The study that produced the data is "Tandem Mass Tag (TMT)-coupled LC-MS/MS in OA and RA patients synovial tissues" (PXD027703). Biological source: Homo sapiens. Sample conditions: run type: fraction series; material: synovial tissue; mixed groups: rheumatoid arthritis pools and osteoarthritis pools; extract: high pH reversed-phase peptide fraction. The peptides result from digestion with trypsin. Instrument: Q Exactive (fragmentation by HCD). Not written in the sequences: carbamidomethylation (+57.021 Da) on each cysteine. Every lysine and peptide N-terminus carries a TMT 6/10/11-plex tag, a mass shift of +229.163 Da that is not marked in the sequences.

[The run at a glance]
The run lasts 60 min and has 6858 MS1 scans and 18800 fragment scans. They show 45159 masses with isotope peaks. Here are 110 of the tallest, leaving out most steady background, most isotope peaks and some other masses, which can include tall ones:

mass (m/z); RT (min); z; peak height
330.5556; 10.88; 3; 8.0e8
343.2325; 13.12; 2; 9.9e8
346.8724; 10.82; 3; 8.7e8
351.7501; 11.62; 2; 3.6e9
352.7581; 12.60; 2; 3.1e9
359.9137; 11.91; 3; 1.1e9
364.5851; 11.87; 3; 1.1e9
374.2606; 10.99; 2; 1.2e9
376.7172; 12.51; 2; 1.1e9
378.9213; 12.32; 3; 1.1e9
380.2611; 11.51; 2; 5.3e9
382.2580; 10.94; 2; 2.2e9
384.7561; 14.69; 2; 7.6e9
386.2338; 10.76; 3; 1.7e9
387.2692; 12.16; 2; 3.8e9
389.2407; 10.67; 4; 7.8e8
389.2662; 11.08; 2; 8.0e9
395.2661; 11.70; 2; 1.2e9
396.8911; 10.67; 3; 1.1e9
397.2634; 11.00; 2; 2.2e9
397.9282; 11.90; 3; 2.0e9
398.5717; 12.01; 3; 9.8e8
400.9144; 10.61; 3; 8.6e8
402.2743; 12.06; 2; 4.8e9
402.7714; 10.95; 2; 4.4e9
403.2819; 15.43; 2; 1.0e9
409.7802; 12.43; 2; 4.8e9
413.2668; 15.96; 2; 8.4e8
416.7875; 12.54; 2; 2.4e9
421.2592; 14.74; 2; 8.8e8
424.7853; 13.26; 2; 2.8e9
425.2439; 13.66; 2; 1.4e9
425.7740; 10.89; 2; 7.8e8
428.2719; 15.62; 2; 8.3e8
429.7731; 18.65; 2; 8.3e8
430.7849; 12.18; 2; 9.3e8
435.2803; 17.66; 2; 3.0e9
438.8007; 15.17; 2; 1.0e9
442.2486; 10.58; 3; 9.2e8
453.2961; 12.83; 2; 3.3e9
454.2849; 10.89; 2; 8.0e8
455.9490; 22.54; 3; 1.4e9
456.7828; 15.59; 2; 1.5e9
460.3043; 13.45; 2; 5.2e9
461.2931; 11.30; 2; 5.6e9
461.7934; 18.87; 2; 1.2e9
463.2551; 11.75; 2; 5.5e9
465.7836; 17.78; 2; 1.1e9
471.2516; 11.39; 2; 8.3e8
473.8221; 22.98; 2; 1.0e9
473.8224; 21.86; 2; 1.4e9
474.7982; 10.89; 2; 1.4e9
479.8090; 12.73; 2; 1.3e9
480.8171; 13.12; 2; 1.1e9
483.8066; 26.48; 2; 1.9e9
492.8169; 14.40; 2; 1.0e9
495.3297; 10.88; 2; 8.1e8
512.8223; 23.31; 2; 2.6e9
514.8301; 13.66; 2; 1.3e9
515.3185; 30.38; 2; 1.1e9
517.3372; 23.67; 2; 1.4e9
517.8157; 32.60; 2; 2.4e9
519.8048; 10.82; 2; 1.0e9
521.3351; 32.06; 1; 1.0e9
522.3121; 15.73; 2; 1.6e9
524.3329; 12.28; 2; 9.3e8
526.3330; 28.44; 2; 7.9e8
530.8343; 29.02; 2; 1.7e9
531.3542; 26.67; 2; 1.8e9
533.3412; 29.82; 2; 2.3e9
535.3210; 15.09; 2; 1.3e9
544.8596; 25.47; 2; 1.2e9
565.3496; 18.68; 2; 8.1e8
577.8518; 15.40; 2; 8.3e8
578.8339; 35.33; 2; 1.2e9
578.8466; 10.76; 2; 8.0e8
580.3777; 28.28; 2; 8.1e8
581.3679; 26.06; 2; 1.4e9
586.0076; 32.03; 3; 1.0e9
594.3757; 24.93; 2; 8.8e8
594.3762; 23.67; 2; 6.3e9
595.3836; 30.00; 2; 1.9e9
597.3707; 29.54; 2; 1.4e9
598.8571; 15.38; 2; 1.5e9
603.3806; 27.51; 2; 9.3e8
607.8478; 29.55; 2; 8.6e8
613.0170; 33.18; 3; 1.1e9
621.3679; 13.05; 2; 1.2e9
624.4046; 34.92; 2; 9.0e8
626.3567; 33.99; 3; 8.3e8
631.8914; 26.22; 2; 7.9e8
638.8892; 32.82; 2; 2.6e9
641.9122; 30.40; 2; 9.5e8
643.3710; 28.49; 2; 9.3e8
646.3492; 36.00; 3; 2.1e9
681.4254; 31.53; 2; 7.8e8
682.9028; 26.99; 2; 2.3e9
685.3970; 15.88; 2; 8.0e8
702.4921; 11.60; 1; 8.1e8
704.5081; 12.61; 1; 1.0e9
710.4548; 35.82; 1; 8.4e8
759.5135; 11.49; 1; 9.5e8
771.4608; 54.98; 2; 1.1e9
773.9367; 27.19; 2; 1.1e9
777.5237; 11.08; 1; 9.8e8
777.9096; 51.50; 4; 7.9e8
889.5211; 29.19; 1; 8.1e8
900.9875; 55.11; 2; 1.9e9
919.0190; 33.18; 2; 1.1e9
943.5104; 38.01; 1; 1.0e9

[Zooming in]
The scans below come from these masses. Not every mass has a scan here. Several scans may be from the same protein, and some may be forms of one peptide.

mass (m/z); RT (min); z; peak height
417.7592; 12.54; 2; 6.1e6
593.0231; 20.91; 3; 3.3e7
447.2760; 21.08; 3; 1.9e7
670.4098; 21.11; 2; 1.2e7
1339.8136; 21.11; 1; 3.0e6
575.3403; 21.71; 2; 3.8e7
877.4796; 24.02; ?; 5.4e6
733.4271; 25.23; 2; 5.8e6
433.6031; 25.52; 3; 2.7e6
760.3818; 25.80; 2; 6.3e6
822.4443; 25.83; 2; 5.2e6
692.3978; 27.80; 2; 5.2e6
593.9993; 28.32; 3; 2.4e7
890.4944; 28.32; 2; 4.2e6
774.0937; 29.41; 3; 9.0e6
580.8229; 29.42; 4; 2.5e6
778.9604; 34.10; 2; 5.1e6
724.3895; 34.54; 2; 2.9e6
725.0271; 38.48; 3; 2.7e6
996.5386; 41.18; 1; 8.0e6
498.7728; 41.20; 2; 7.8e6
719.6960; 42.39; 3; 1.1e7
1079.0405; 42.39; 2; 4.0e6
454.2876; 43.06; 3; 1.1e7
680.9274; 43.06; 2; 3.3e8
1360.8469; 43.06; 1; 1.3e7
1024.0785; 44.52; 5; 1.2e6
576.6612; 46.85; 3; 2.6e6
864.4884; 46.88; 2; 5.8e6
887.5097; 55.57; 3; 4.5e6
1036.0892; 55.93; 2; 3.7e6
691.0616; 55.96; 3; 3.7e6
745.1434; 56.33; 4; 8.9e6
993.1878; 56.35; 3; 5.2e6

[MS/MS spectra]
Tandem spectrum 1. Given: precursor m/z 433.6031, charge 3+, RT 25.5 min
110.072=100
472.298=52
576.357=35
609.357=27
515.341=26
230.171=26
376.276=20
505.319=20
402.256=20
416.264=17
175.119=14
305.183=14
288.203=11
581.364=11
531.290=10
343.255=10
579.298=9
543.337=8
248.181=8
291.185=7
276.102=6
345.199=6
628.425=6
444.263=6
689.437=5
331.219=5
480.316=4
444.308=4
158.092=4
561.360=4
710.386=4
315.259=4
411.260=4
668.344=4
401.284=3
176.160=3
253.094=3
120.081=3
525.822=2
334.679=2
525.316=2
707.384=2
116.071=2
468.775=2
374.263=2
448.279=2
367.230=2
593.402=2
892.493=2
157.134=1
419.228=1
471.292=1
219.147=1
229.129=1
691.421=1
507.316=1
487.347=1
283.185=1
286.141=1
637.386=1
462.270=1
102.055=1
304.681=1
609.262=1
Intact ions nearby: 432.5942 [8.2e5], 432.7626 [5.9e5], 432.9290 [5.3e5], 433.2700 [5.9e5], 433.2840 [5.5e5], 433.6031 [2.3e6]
Labelled peaks: 376.276: y1; 505.319: y2; 576.357: y3; 689.437: y4; 343.255: b1; 472.298: b2; 609.357: b3; 305.183: b3++; 315.259: a1; 581.364: a3; 102.055: immonium E; 110.072: immonium H; 230.171: whole tag
Hits:
- LEHLAEK with an M+1 precursor 0.99
Source protein: Alpha-actinin-2 (ACTN2, P35609)

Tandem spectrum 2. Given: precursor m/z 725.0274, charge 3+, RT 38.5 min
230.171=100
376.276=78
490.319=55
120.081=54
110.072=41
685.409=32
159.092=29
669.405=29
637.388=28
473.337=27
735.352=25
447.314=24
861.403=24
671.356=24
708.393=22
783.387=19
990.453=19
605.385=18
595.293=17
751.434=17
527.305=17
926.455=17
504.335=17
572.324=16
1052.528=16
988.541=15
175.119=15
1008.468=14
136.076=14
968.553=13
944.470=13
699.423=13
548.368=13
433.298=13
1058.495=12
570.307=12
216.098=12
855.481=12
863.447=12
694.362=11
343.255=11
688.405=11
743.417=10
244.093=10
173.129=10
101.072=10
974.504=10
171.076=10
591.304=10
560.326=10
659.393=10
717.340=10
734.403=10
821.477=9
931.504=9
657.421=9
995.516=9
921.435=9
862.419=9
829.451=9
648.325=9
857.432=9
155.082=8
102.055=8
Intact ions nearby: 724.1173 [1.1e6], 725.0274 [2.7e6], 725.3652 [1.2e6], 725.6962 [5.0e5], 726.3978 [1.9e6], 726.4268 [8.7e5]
Labelled peaks: 376.276: y1; 490.319: y2; 637.388: y3; 751.434: y4; 1052.528: y7; 591.304: b3; 648.325: b4; 735.352: b5; 921.435: b6; 1008.468: b7; 734.403: y4-NH3; 863.447: y5-NH3; 527.305: b3-CH4SO; 671.356: b5-CH4SO; 717.340: b5-H2O; 857.432: b6-CH4SO; 944.470: b7-CH4SO; 990.453: b7-H2O; 102.055: immonium E; 120.081: immonium F; 159.092: immonium W; 230.171: whole tag
Hits:
- M(+15.99)VDGSWSIGDENFNK 0.99
Source protein: Collagen alpha-1(XIV) chain (COL14A1, Q05707)

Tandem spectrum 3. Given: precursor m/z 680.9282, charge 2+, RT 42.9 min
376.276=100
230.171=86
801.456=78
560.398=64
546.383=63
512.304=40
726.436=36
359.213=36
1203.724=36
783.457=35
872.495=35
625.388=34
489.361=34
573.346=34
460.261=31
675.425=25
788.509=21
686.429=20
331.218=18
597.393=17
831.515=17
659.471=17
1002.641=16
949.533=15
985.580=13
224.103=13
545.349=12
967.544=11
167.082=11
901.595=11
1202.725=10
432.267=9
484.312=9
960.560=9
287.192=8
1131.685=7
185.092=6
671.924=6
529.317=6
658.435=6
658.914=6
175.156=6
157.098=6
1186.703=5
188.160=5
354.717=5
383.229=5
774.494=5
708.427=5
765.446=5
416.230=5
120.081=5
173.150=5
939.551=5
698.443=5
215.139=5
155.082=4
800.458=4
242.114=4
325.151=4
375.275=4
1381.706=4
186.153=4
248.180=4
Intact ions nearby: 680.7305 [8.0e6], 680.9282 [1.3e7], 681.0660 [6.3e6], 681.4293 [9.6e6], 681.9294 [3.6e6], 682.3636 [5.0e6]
Labelled peaks: 376.276: y1; 489.361: y2; 560.398: y3; 675.425: y4; 788.509: y5; 901.595: y6; 1002.641: y7; 359.213: b1; 460.261: b2; 573.346: b3; 686.429: b4; 801.456: b5; 872.495: b6; 985.580: b7; 331.218: a1; 432.267: a2; 545.349: a3; 658.435: a4; 671.924: p-H2O++; 215.139: int TL; 230.171: whole tag
Hits:
- ETLLDAIK 0.99
Source protein: Collagen alpha-1(XIV) chain (COL14A1, Q05707)
Another precursor seems to contribute: GPQITGPSLEGDLGLK (3+), giving 512.304: b3; 546.383: y3; 625.388: b4; 659.471: y4; 726.436: b5; 774.494: y5; 783.457: b6; 831.515: y6; 960.560: y7; 967.544: b8

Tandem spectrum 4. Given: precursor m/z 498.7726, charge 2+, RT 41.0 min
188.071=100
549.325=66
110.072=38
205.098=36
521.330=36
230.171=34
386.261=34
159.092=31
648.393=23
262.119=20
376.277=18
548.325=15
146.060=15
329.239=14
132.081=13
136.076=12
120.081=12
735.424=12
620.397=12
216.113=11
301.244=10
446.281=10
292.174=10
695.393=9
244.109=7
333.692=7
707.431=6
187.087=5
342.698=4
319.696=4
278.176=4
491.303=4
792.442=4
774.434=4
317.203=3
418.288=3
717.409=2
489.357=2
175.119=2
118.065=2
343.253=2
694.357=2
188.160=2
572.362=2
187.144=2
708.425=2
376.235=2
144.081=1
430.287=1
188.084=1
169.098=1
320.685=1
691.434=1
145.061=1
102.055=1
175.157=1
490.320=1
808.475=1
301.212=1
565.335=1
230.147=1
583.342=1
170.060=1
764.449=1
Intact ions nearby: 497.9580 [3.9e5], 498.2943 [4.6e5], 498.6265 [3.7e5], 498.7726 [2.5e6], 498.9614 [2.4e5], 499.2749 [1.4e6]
Labelled peaks: 205.098: y1; 262.119: y2; 329.239: b1; 386.261: b2; 549.325: b3; 648.393: b4; 735.424: b5; 792.442: b6; 187.087: y1-H2O; 244.109: y2-H2O; 717.409: b5-H2O; 774.434: b6-H2O; 301.244: a1; 521.330: a3; 620.397: a4; 707.431: a5; 764.449: a6; 145.061: int SG; 136.076: immonium Y; 159.092: immonium W; 230.171: whole tag
Hits:
- VGYVSGW 0.99
Source protein: Haptoglobin (HP, P00738) (or a close relative)

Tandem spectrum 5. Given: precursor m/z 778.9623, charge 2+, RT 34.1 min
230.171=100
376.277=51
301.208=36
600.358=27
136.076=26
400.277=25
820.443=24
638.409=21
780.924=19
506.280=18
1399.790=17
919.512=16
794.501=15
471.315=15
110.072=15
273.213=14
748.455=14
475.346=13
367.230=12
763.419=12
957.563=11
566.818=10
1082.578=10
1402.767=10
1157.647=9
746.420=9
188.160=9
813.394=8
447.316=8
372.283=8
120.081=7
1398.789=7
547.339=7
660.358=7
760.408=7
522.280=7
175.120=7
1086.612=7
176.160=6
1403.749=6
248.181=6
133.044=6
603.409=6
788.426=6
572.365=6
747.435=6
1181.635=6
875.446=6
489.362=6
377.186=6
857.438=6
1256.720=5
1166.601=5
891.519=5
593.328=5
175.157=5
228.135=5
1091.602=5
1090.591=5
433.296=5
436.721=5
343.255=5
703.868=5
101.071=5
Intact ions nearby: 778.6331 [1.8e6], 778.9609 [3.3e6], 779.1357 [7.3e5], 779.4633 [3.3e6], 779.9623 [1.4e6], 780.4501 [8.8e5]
Labelled peaks: 376.277: y1; 475.346: y2; 638.409: y3; 794.501: y5; 957.563: y6; 1086.612: y7; 1157.647: y8; 1256.720: y9; 301.208: b1; 400.277: b2; 471.315: b3; 600.358: b4; 763.419: b5; 820.443: b6; 919.512: b7; 1082.578: b8; 1181.635: b9; 273.213: a1; 372.283: a2; 572.365: a4; 891.519: a7; 136.076: immonium Y; 230.171: whole tag
Hits:
- AVAEYGVYVK 0.99
Source protein: Haptoglobin (HP, P00738) (or a close relative)

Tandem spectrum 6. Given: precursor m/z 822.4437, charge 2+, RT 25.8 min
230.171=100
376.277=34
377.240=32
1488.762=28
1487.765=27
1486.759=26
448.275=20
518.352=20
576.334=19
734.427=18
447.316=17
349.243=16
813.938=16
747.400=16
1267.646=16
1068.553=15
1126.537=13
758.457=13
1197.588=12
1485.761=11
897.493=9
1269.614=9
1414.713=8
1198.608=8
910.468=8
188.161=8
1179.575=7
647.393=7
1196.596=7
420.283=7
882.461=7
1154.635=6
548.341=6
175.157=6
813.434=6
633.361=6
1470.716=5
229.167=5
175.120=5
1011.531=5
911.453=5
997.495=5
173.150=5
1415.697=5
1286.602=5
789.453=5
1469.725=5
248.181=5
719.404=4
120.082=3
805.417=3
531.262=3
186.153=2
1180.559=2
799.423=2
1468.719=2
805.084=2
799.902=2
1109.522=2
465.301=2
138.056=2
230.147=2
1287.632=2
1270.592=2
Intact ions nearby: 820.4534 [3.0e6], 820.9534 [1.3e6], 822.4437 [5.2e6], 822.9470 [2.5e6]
Labelled peaks: 376.277: y1; 447.316: y2; 518.352: y3; 647.393: y4; 734.427: y5; 897.493: y6; 1011.531: y7; 1068.553: y8; 1267.646: y10; 377.240: b1; 448.275: b2; 576.334: b3; 633.361: b4; 747.400: b5; 910.468: b6; 997.495: b7; 1126.537: b8; 1197.588: b9; 1109.522: b8-NH3; 1179.575: b9-H2O; 1180.559: b9-NH3; 349.243: a1; 420.283: a2; 548.341: a3; 719.404: a5; 813.434: p-H2O++; 813.938: p-NH3++; 120.082: immonium F; 230.171: whole tag
Hits:
- FAQGNYSEAAK 0.99
Source protein: Clathrin heavy chain 1 (CLTC, Q00610)

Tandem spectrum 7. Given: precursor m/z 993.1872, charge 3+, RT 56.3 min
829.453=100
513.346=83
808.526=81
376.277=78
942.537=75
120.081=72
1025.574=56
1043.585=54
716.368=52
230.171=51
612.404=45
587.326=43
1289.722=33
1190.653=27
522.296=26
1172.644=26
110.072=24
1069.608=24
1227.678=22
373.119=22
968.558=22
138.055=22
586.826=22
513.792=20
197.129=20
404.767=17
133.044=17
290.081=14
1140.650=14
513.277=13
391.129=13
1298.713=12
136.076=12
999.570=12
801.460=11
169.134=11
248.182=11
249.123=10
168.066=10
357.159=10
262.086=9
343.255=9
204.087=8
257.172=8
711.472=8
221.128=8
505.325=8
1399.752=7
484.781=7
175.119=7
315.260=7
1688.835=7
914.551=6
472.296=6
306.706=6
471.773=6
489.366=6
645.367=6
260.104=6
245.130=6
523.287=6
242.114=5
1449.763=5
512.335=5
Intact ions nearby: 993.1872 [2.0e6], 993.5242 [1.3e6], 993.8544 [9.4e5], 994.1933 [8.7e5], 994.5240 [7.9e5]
Labelled peaks: 376.277: y1; 257.172: y2++; 612.404: y3; 306.706: y3++; 711.472: y4; 808.526: y5; 404.767: y5++; 968.558: y6; 484.781: y6++; 1069.608: y7; 1140.650: y8; 1227.678: y9; 1298.713: y10; 1399.752: y11; 1688.835: y13; 343.255: b1; 472.296: b2; 587.326: b3; 716.368: b4; 829.453: b5; 942.537: b6; 1043.585: b7; 1190.653: b8; 1289.722: b9; 1449.763: b10; 1025.574: b7-H2O; 1172.644: b8-H2O; 315.260: a1; 801.460: a5; 169.134: int PV-CO; 197.129: int PV; 221.128: int TF-CO; 249.123: int TF; 262.086: int TC; 290.081: int CE; 357.159: int CPV; 373.119: int CET-H2O; 391.129: int CET; 110.072: immonium H; 120.081: immonium F; 133.044: immonium C(cam); 230.171: whole tag
Hits:
- IEDELITFVCETASATCPVVHK 0.99
Source protein: Collagen alpha-1(XIV) chain (COL14A1, Q05707)

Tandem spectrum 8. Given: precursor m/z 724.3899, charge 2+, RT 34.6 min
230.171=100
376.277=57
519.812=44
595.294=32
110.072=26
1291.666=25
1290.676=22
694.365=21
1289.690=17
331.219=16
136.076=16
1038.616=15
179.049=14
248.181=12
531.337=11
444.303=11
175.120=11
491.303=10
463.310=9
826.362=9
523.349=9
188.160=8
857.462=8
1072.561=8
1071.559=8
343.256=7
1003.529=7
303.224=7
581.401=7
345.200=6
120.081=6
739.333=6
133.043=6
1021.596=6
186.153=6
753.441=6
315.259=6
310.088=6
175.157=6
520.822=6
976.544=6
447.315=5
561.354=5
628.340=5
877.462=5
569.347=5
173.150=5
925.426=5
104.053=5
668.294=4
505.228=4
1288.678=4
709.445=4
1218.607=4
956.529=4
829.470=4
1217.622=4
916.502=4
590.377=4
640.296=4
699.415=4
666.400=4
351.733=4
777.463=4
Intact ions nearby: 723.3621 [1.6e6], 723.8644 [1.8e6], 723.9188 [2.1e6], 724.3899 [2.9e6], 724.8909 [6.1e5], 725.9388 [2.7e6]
Labelled peaks: 376.277: y1; 523.349: y2; 709.445: y4; 345.200: b1; 505.228: b2; 668.294: b3; 739.333: b4; 826.362: b5; 925.426: b6; 640.296: a3; 120.081: immonium F; 133.043: immonium C(cam); 136.076: immonium Y; 230.171: whole tag
Hits:
- DCYASVFK 0.99
Source protein: CTP synthase 2 (CTPS2, Q9NRF8)

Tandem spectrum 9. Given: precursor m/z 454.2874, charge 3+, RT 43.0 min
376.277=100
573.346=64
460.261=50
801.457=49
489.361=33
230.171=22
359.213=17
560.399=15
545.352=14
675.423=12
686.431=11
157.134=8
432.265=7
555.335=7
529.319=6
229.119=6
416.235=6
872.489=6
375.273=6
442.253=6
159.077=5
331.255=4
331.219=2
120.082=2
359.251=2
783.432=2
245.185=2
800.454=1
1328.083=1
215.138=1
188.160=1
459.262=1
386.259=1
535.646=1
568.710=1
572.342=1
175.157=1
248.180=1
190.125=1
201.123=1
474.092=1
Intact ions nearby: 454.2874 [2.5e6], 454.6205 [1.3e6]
The same neutral mass as scan 3, in a different charge state and at about the same time. Recurring here: that scan's b3, b4, b5, b6, y1, y2, y3 and y4.
Labelled peaks: 376.277: y1; 489.361: y2; 245.185: y2++; 560.399: y3; 675.423: y4; 359.213: b1; 460.261: b2; 573.346: b3; 686.431: b4; 801.457: b5; 872.489: b6; 359.251: y1-NH3; 442.253: b2-H2O; 555.335: b3-H2O; 331.219: a1; 432.265: a2; 545.352: a3; 201.123: int LD-CO; 215.138: int TL; 229.119: int LD; 230.171: whole tag
Hits:
- ETLLDAIK 0.99
Source protein: Collagen alpha-1(XIV) chain (COL14A1, Q05707)

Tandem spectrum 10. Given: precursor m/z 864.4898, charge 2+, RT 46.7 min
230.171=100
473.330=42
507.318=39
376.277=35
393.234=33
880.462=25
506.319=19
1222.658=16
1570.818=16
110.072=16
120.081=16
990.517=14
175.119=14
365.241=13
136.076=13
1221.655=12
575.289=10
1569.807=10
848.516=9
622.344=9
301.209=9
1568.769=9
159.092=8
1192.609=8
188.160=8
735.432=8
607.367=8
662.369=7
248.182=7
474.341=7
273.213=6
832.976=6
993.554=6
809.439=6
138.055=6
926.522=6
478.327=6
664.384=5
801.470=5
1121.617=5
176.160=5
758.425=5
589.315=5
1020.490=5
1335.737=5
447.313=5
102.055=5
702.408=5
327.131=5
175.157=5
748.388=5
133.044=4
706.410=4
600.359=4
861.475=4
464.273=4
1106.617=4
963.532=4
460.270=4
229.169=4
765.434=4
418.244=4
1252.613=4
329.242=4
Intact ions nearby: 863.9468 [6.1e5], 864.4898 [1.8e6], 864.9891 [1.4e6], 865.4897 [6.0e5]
Labelled peaks: 376.277: y1; 507.318: y2; 622.344: y3; 735.432: y4; 848.516: y5; 963.532: y6; 1121.617: y8; 1222.658: y9; 1335.737: y10; 393.234: b1; 506.319: b2; 607.367: b3; 664.384: b4; 765.434: b5; 880.462: b6; 993.554: b7; 1106.617: b8; 1221.655: b9; 365.241: a1; 478.327: a2; 136.076: immonium Y; 230.171: whole tag
Hits:
- YITGTDILDMK 0.99
Source protein: Transmembrane emp24 domain-containing protein 5 (TMED5, Q9Y3A6)

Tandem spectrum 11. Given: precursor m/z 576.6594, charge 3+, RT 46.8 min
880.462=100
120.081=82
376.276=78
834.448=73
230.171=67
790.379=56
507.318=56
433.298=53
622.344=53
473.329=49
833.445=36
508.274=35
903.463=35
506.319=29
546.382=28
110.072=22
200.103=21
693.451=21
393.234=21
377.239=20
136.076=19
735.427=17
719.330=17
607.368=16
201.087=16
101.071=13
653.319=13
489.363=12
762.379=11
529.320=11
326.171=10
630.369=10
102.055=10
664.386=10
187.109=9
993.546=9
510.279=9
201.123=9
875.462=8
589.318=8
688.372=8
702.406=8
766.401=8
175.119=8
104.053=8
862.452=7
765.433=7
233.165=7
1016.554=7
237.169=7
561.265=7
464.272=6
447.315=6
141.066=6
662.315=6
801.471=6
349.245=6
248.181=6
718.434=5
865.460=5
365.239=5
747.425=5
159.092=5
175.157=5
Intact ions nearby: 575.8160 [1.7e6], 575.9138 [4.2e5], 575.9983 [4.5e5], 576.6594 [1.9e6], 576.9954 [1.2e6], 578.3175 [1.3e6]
The same neutral mass as scan 10, at another charge and at about the same time. Recurring here: scan 10's b4, b5, b6, b7, y1, y2, y3 and y4.
Labelled peaks: 376.276: y1; 507.318: y2; 622.344: y3; 735.427: y4; 393.234: b1; 506.319: b2; 607.368: b3; 664.386: b4; 765.433: b5; 880.462: b6; 993.546: b7; 747.425: b5-H2O; 862.452: b6-H2O; 365.239: a1; 104.053: immonium M; 136.076: immonium Y; 230.171: whole tag
Hits:
- YITGTDILDMK 0.99
Source protein: Transmembrane emp24 domain-containing protein 5 (TMED5, Q9Y3A6)

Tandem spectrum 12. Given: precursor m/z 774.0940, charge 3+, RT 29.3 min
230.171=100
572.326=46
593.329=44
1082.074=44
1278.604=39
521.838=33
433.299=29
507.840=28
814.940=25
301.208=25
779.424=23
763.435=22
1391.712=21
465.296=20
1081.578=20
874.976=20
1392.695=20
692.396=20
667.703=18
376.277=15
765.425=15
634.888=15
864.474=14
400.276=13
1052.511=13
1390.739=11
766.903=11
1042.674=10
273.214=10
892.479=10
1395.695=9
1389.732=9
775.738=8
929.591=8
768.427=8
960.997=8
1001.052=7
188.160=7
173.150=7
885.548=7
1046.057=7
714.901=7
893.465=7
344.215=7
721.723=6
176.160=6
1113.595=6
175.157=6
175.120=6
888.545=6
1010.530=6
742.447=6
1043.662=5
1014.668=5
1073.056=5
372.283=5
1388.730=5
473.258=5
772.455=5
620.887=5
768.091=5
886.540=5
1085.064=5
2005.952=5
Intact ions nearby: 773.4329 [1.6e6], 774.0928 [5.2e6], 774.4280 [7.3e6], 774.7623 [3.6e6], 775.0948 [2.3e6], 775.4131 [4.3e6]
Labelled peaks: 376.277: y1; 433.299: y2; 593.329: y3; 692.396: y4; 763.435: y5; 892.479: y6; 1052.511: y7; 1278.604: y9; 874.976: y11++; 960.997: y13++; 1010.530: y14++; 301.208: b1; 400.276: b2; 572.326: b4; 929.591: b5; 465.296: b5++; 1042.674: b6; 521.838: b6++; 634.888: b8++; 714.901: b9++; 779.424: b10++; 814.940: b11++; 864.474: b12++; 273.214: a1; 372.283: a2; 1014.668: a6; 768.091: p-H2O+++; 230.171: whole tag; 768.427: p-H2O+++ isotope
Hits:
- AVGDKLPECEAVCGK 0.99
Source protein: Haptoglobin (HP, P00738) (or a close relative)

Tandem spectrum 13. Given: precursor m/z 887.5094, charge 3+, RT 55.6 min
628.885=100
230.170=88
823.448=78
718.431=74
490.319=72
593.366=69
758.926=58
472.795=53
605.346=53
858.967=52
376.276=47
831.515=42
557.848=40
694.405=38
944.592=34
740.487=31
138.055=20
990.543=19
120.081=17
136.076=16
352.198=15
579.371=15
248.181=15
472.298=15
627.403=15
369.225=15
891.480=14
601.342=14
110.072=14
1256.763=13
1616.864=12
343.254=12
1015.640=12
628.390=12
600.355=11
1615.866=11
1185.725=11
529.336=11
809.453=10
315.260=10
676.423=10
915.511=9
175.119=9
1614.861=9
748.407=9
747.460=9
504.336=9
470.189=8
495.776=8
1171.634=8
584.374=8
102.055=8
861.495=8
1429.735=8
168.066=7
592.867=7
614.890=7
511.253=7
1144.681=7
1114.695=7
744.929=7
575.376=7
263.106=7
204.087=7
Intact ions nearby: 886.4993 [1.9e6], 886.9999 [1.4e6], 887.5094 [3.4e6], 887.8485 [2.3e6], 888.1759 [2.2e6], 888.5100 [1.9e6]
Labelled peaks: 376.276: y1; 490.319: y2; 605.346: y3; 718.431: y4; 831.515: y5; 1015.640: y7; 1144.681: y8; 472.795: b4++; 529.336: b5++; 1114.695: b6; 557.848: b6++; 1185.725: b7; 593.366: b7++; 1256.763: b8; 628.885: b8++; 694.405: b9++; 758.926: b10++; 823.448: b11++; 858.967: b12++; 915.511: b13++; 102.055: immonium E; 230.170: whole tag
Hits:
- KIEDLGAAMEEALILDNK 0.98
Source protein: Spectrin alpha chain, non-erythrocytic 1 (SPTAN1, Q13813)

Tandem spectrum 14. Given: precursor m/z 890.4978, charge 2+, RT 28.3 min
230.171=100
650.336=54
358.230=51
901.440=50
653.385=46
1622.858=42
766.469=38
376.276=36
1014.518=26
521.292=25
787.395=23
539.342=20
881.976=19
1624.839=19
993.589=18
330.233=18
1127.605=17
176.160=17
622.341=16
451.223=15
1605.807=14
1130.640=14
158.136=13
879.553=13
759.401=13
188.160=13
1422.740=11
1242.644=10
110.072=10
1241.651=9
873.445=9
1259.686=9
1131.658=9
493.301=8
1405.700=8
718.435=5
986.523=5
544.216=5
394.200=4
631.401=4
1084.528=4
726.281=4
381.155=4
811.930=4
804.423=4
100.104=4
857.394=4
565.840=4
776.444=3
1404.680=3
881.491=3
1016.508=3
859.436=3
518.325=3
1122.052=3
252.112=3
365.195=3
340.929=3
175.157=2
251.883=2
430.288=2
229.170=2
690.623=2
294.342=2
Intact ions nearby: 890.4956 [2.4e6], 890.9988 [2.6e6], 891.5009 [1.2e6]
Labelled peaks: 376.276: y1; 539.342: y2; 653.385: y3; 766.469: y4; 879.553: y5; 993.589: y6; 1130.640: y7; 1259.686: y8; 358.230: b1; 521.292: b2; 650.336: b3; 787.395: b4; 901.440: b5; 451.223: b5++; 1014.518: b6; 1127.605: b7; 1241.651: b8; 330.233: a1; 493.301: a2; 622.341: a3; 759.401: a4; 873.445: a5; 986.523: a6; 881.491: p-H2O++; 881.976: p-NH3++; 252.112: int HN; 365.195: int HNI; 381.155: int EHN; 544.216: int YEHN; 110.072: immonium H; 230.171: whole tag; 1242.644: b8 isotope
Hits:
- QYEHNIINYK 0.99
Source protein: Alpha-actinin-2 (ACTN2, P35609)

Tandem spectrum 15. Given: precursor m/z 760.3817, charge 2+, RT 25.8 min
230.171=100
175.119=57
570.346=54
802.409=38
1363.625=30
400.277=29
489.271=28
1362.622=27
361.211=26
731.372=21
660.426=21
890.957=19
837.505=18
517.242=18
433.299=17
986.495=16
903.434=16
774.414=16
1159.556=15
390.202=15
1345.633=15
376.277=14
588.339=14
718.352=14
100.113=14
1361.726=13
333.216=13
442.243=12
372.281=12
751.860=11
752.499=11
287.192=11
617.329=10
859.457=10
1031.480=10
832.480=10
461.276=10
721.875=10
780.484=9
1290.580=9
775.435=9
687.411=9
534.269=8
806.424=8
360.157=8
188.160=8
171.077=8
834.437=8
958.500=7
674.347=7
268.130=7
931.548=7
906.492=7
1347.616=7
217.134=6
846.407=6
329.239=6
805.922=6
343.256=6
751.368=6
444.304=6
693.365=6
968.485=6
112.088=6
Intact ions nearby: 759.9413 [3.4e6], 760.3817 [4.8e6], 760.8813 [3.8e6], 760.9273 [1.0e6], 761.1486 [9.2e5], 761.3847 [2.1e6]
Labelled peaks: 175.119: y1; 534.269: y4; 718.352: y6; 846.407: y8; 903.434: y9; 1159.556: y11; 361.211: b1; 489.271: b2; 617.329: b3; 674.347: b4; 731.372: b5; 802.409: b6; 986.495: b8; 1345.633: b11; 517.242: y4-NH3; 968.485: b8-H2O; 333.216: a1; 461.276: a2; 774.414: a6; 958.500: a8; 360.157: int PFD; 112.088: immonium R-NH3; 230.171: whole tag
Hits:
- MQQGGAPSPFDR 0.99
Source protein: ATP-dependent 6-phosphofructokinase, platelet type (PFKP, Q01813)

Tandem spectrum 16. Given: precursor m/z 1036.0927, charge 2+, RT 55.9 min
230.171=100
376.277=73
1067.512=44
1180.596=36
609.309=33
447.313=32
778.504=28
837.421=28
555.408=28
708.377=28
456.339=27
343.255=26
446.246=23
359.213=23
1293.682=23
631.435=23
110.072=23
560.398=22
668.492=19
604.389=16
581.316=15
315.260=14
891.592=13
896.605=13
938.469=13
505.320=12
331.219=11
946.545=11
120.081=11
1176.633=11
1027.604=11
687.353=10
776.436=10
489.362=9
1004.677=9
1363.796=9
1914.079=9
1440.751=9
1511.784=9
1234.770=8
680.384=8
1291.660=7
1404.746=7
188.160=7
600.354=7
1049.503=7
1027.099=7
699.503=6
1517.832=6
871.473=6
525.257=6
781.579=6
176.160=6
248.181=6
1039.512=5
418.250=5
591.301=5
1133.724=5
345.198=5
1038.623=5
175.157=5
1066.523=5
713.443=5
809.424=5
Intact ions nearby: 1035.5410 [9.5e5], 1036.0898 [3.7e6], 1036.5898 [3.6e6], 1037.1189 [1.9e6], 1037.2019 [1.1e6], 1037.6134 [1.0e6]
Labelled peaks: 376.277: y1; 447.313: y2; 560.398: y3; 631.435: y4; 778.504: y5; 891.592: y6; 1004.677: y7; 1133.724: y8; 1234.770: y9; 1363.796: y10; 359.213: b1; 446.246: b2; 609.309: b3; 708.377: b4; 837.421: b5; 938.469: b6; 1067.512: b7; 1180.596: b8; 1293.682: b9; 1440.751: b10; 1511.784: b11; 591.301: b3-H2O; 1049.503: b7-H2O; 331.219: a1; 418.250: a2; 581.316: a3; 680.384: a4; 809.424: a5; 1039.512: a7; 120.081: immonium F; 230.171: whole tag
Hits:
- ESYVETELIFALAK 0.99
Source protein: Clathrin heavy chain 1 (CLTC, Q00610)

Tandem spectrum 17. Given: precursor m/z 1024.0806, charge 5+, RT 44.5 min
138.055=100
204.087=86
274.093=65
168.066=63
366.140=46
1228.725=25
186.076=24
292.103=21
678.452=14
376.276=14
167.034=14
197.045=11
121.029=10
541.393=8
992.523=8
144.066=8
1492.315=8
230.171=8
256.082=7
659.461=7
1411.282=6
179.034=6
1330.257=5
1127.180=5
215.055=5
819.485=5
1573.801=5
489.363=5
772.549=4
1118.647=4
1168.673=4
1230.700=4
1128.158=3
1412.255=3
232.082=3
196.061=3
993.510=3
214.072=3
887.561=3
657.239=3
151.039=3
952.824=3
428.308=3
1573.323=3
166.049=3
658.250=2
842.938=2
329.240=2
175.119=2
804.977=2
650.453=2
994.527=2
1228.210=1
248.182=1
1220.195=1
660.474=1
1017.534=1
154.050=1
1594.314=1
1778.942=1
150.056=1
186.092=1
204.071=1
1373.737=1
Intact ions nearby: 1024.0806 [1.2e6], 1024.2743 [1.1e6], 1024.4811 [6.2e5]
Labelled peaks: 376.276: y1; 489.363: y2; 659.461: y4; 772.549: y5; 329.240: b1; 428.308: b2; 541.393: b3; 678.452: b4; 650.453: a4; 138.055: ox HexNAc fragment; 144.066: ox HexNAc fragment; 168.066: ox HexNAc-2H2O; 186.076: ox HexNAc-H2O; 204.087: ox HexNAc; 274.093: ox NeuAc-H2O; 292.103: ox NeuAc; 366.140: ox HexHexNAc; 657.239: ox HexHexNAcNeuAc; 819.485: Y1+++; 1127.180: Y0++; 1228.725: Y1++; 1330.257: Y2++; 1411.282: Y3++; 1492.315: Y4++; 1573.323: Y5++; 230.171: whole tag
Hits:
- VVLHPN(+2861.00)YSQVDIGLIK with an M+2 precursor 0.90
Source protein: Haptoglobin (HP, P00738)

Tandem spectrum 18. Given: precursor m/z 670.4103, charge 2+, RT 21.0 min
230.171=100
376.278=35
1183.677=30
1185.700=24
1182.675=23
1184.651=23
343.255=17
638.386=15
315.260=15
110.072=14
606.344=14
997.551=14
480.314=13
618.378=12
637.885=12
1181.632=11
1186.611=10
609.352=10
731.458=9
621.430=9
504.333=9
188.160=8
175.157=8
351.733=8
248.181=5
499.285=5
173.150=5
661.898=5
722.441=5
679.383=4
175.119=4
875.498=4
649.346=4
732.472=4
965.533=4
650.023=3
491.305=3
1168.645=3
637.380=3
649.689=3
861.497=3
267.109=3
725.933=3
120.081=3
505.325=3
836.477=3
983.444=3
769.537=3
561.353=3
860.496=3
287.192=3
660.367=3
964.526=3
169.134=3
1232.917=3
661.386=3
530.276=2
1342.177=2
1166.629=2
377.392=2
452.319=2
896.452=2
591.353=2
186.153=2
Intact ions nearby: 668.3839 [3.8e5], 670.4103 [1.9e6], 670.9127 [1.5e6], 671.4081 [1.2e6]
Labelled peaks: 376.278: y1; 504.333: y2; 618.378: y3; 731.458: y4; 860.496: y5; 997.551: y6; 499.285: y6++; 343.255: b1; 480.314: b2; 609.352: b3; 722.441: b4; 836.477: b5; 964.526: b6; 591.353: b3-H2O; 315.260: a1; 452.319: a2; 661.898: p-NH3++; 110.072: immonium H; 230.171: whole tag
Hits:
- LHELNQK 0.99
Source protein: Spectrin alpha chain, non-erythrocytic 1 (SPTAN1, Q13813)

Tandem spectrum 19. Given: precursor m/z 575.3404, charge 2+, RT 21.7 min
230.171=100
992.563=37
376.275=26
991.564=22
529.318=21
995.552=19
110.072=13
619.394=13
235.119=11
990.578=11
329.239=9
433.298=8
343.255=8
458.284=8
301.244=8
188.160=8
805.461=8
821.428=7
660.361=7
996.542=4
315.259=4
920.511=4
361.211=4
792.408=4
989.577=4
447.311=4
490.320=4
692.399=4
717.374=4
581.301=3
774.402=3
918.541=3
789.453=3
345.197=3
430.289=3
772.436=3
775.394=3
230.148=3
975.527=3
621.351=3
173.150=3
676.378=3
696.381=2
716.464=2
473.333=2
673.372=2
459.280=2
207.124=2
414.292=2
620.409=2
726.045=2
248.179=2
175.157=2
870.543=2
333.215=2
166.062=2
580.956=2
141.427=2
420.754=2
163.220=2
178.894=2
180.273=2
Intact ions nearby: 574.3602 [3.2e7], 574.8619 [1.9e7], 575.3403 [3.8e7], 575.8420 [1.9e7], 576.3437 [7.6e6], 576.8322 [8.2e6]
Labelled peaks: 376.275: y1; 433.298: y2; 490.320: y3; 805.461: y6; 345.197: b1; 660.361: b4; 717.374: b5; 774.402: b6; 230.171: whole tag
Hits:
- DPAFGGK 0.40
Source protein: Putative nuclear receptor corepressor 1-like protein NCOR1P1 (NCOR1P1, Q9H4R4) (or a close relative), if the peptide is right

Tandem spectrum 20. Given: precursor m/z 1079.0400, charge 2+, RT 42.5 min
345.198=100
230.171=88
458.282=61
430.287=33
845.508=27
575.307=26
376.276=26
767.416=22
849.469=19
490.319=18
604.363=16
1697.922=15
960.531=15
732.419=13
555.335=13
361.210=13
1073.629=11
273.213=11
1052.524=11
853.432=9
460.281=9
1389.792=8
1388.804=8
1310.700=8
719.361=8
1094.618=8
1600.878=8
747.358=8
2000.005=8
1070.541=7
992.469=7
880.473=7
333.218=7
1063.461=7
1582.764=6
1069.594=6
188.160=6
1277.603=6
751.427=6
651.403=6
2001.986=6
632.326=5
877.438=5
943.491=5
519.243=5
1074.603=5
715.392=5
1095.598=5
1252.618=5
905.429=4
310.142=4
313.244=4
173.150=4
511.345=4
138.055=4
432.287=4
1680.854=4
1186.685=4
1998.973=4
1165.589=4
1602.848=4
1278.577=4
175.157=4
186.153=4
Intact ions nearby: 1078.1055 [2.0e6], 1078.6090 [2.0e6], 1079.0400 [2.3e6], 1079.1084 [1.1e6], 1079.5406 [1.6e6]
Relative to scan 2, this peptide measures about 15.99 Da lighter. Shared peaks include that scan's y1, y2, y4 and y7. Moved by the same mass: that scan's b3 to 575.307, b4 to 632.326, b5 to 719.361, b6 to 905.429, b7 to 992.469.
Labelled peaks: 376.276: y1; 490.319: y2; 751.427: y4; 880.473: y5; 1052.524: y7; 1165.589: y8; 1252.618: y9; 1582.764: y12; 361.210: b1; 460.281: b2; 575.307: b3; 632.326: b4; 719.361: b5; 905.429: b6; 992.469: b7; 1277.603: b10; 333.218: a1; 432.287: a2; 877.438: a6; 1070.541: p-NH3++; 230.171: whole tag
Hits:
- MVDGSWSIGDENFNK 0.98
Source protein: Collagen alpha-1(XIV) chain (COL14A1, Q05707)

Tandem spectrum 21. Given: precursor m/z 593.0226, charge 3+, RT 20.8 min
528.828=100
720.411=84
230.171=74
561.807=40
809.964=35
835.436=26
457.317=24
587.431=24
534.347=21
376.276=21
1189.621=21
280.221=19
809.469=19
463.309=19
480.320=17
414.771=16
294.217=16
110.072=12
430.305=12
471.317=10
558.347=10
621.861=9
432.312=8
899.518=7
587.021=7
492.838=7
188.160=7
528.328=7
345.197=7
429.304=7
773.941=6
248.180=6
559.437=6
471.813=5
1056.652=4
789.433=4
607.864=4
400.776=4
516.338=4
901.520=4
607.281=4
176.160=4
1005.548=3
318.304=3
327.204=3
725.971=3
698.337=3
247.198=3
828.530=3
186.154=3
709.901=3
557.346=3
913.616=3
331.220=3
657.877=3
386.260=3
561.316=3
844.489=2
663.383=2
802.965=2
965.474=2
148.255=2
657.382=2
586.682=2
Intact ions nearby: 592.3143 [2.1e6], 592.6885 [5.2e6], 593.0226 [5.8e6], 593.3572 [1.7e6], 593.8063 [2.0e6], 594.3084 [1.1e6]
Labelled peaks: nothing assigned
Hits: no reliable match

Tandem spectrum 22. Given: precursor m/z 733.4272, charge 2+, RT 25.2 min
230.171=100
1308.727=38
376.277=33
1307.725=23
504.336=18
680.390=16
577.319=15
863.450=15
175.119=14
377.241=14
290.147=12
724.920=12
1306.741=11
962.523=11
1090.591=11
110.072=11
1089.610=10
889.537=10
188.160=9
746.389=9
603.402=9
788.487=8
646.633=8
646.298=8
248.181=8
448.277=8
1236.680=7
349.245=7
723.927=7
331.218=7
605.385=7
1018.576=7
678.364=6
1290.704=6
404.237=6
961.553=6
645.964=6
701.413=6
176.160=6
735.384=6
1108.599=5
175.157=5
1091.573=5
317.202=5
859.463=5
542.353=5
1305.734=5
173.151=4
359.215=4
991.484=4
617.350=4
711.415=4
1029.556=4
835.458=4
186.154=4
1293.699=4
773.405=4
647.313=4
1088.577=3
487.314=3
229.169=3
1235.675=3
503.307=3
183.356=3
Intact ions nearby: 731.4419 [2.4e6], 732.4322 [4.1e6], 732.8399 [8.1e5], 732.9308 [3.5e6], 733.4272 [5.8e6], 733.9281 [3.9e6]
Labelled peaks: 376.277: y1; 504.336: y2; 603.402: y3; 788.487: y5; 889.537: y6; 1018.576: y7; 1089.610: y8; 377.241: b1; 448.277: b2; 577.319: b3; 678.364: b4; 735.384: b5; 863.450: b6; 962.523: b7; 1090.591: b8; 487.314: y2-NH3; 349.245: a1; 835.458: a6; 724.920: p-NH3++; 230.171: whole tag
Hits:
- FAETGQVQK 0.99
Source protein: Clathrin heavy chain 1 (CLTC, Q00610)

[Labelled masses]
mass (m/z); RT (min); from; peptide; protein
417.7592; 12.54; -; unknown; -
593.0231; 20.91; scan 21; unknown; -
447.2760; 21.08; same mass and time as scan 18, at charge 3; LHELNQK; SPTAN1
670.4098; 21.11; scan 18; LHELNQK; SPTAN1
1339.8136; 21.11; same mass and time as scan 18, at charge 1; LHELNQK; SPTAN1
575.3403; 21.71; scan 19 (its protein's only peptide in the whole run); DPAFGGK (only a guess); NCOR1P1 (or a close relative), if the peptide is right (rests on one peptide)
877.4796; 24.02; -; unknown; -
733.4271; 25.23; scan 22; FAETGQVQK; CLTC
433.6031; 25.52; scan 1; LEHLAEK with an M+1 precursor; ACTN2
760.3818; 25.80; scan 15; MQQGGAPSPFDR; PFKP
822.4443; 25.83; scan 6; FAQGNYSEAAK; CLTC
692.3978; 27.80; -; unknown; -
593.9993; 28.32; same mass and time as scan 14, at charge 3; QYEHNIINYK; ACTN2
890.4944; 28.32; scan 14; QYEHNIINYK; ACTN2
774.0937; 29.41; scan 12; AVGDKLPECEAVCGK; HP (or a close relative)
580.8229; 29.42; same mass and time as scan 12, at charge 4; AVGDKLPECEAVCGK; HP (or a close relative)
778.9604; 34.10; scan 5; AVAEYGVYVK; HP (or a close relative)
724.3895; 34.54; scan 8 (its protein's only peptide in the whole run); DCYASVFK; CTPS2 (rests on one peptide)
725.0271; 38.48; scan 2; M(+15.99)VDGSWSIGDENFNK; COL14A1
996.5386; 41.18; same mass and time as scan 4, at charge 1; VGYVSGW; HP (or a close relative)
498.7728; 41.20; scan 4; VGYVSGW; HP (or a close relative)
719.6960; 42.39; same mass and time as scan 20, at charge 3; MVDGSWSIGDENFNK; COL14A1
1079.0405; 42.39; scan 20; MVDGSWSIGDENFNK; COL14A1
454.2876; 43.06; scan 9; ETLLDAIK; COL14A1
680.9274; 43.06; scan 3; ETLLDAIK; COL14A1
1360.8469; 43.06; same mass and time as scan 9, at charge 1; ETLLDAIK; COL14A1
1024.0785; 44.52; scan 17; VVLHPN(+2861.00)YSQVDIGLIK with an M+2 precursor; HP
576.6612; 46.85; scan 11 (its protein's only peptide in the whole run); YITGTDILDMK; TMED5 (rests on one peptide)
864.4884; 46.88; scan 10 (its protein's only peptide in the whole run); YITGTDILDMK; TMED5 (rests on one peptide)
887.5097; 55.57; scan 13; KIEDLGAAMEEALILDNK; SPTAN1
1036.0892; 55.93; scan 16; ESYVETELIFALAK; CLTC
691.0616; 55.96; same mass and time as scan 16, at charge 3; ESYVETELIFALAK; CLTC
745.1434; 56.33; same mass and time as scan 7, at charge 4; IEDELITFVCETASATCPVVHK; COL14A1
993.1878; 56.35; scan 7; IEDELITFVCETASATCPVVHK; COL14A1

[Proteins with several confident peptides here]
- Scans 1 and 14: 2 peptides of Alpha-actinin-2 (ACTN2, P35609). These scans cover residues 399-405 and 680-689 of its 894 residues.
- Scans 2, 3, 7, 9 and 20: 3 peptides of Collagen alpha-1(XIV) chain (COL14A1, Q05707). These scans cover residues 1036-1050, 1094-1101 and 1201-1222 of its 1796 residues.
- Scans 4, 5, 12 and 17: 4 peptides of Haptoglobin (HP, P00738). These scans cover residues 137-151, 236-251, 278-284 and 382-391 of its 406 residues. 3 of the peptides could also come from a close relative.
- Scans 6, 16 and 22: 3 peptides of Clathrin heavy chain 1 (CLTC, Q00610). These scans cover residues 372-382, 492-500 and 1166-1179 of its 1675 residues.
- Scans 13 and 18: 2 peptides of Spectrin alpha chain, non-erythrocytic 1 (SPTAN1, Q13813). These scans cover residues 865-871 and 2264-2281 of its 2472 residues.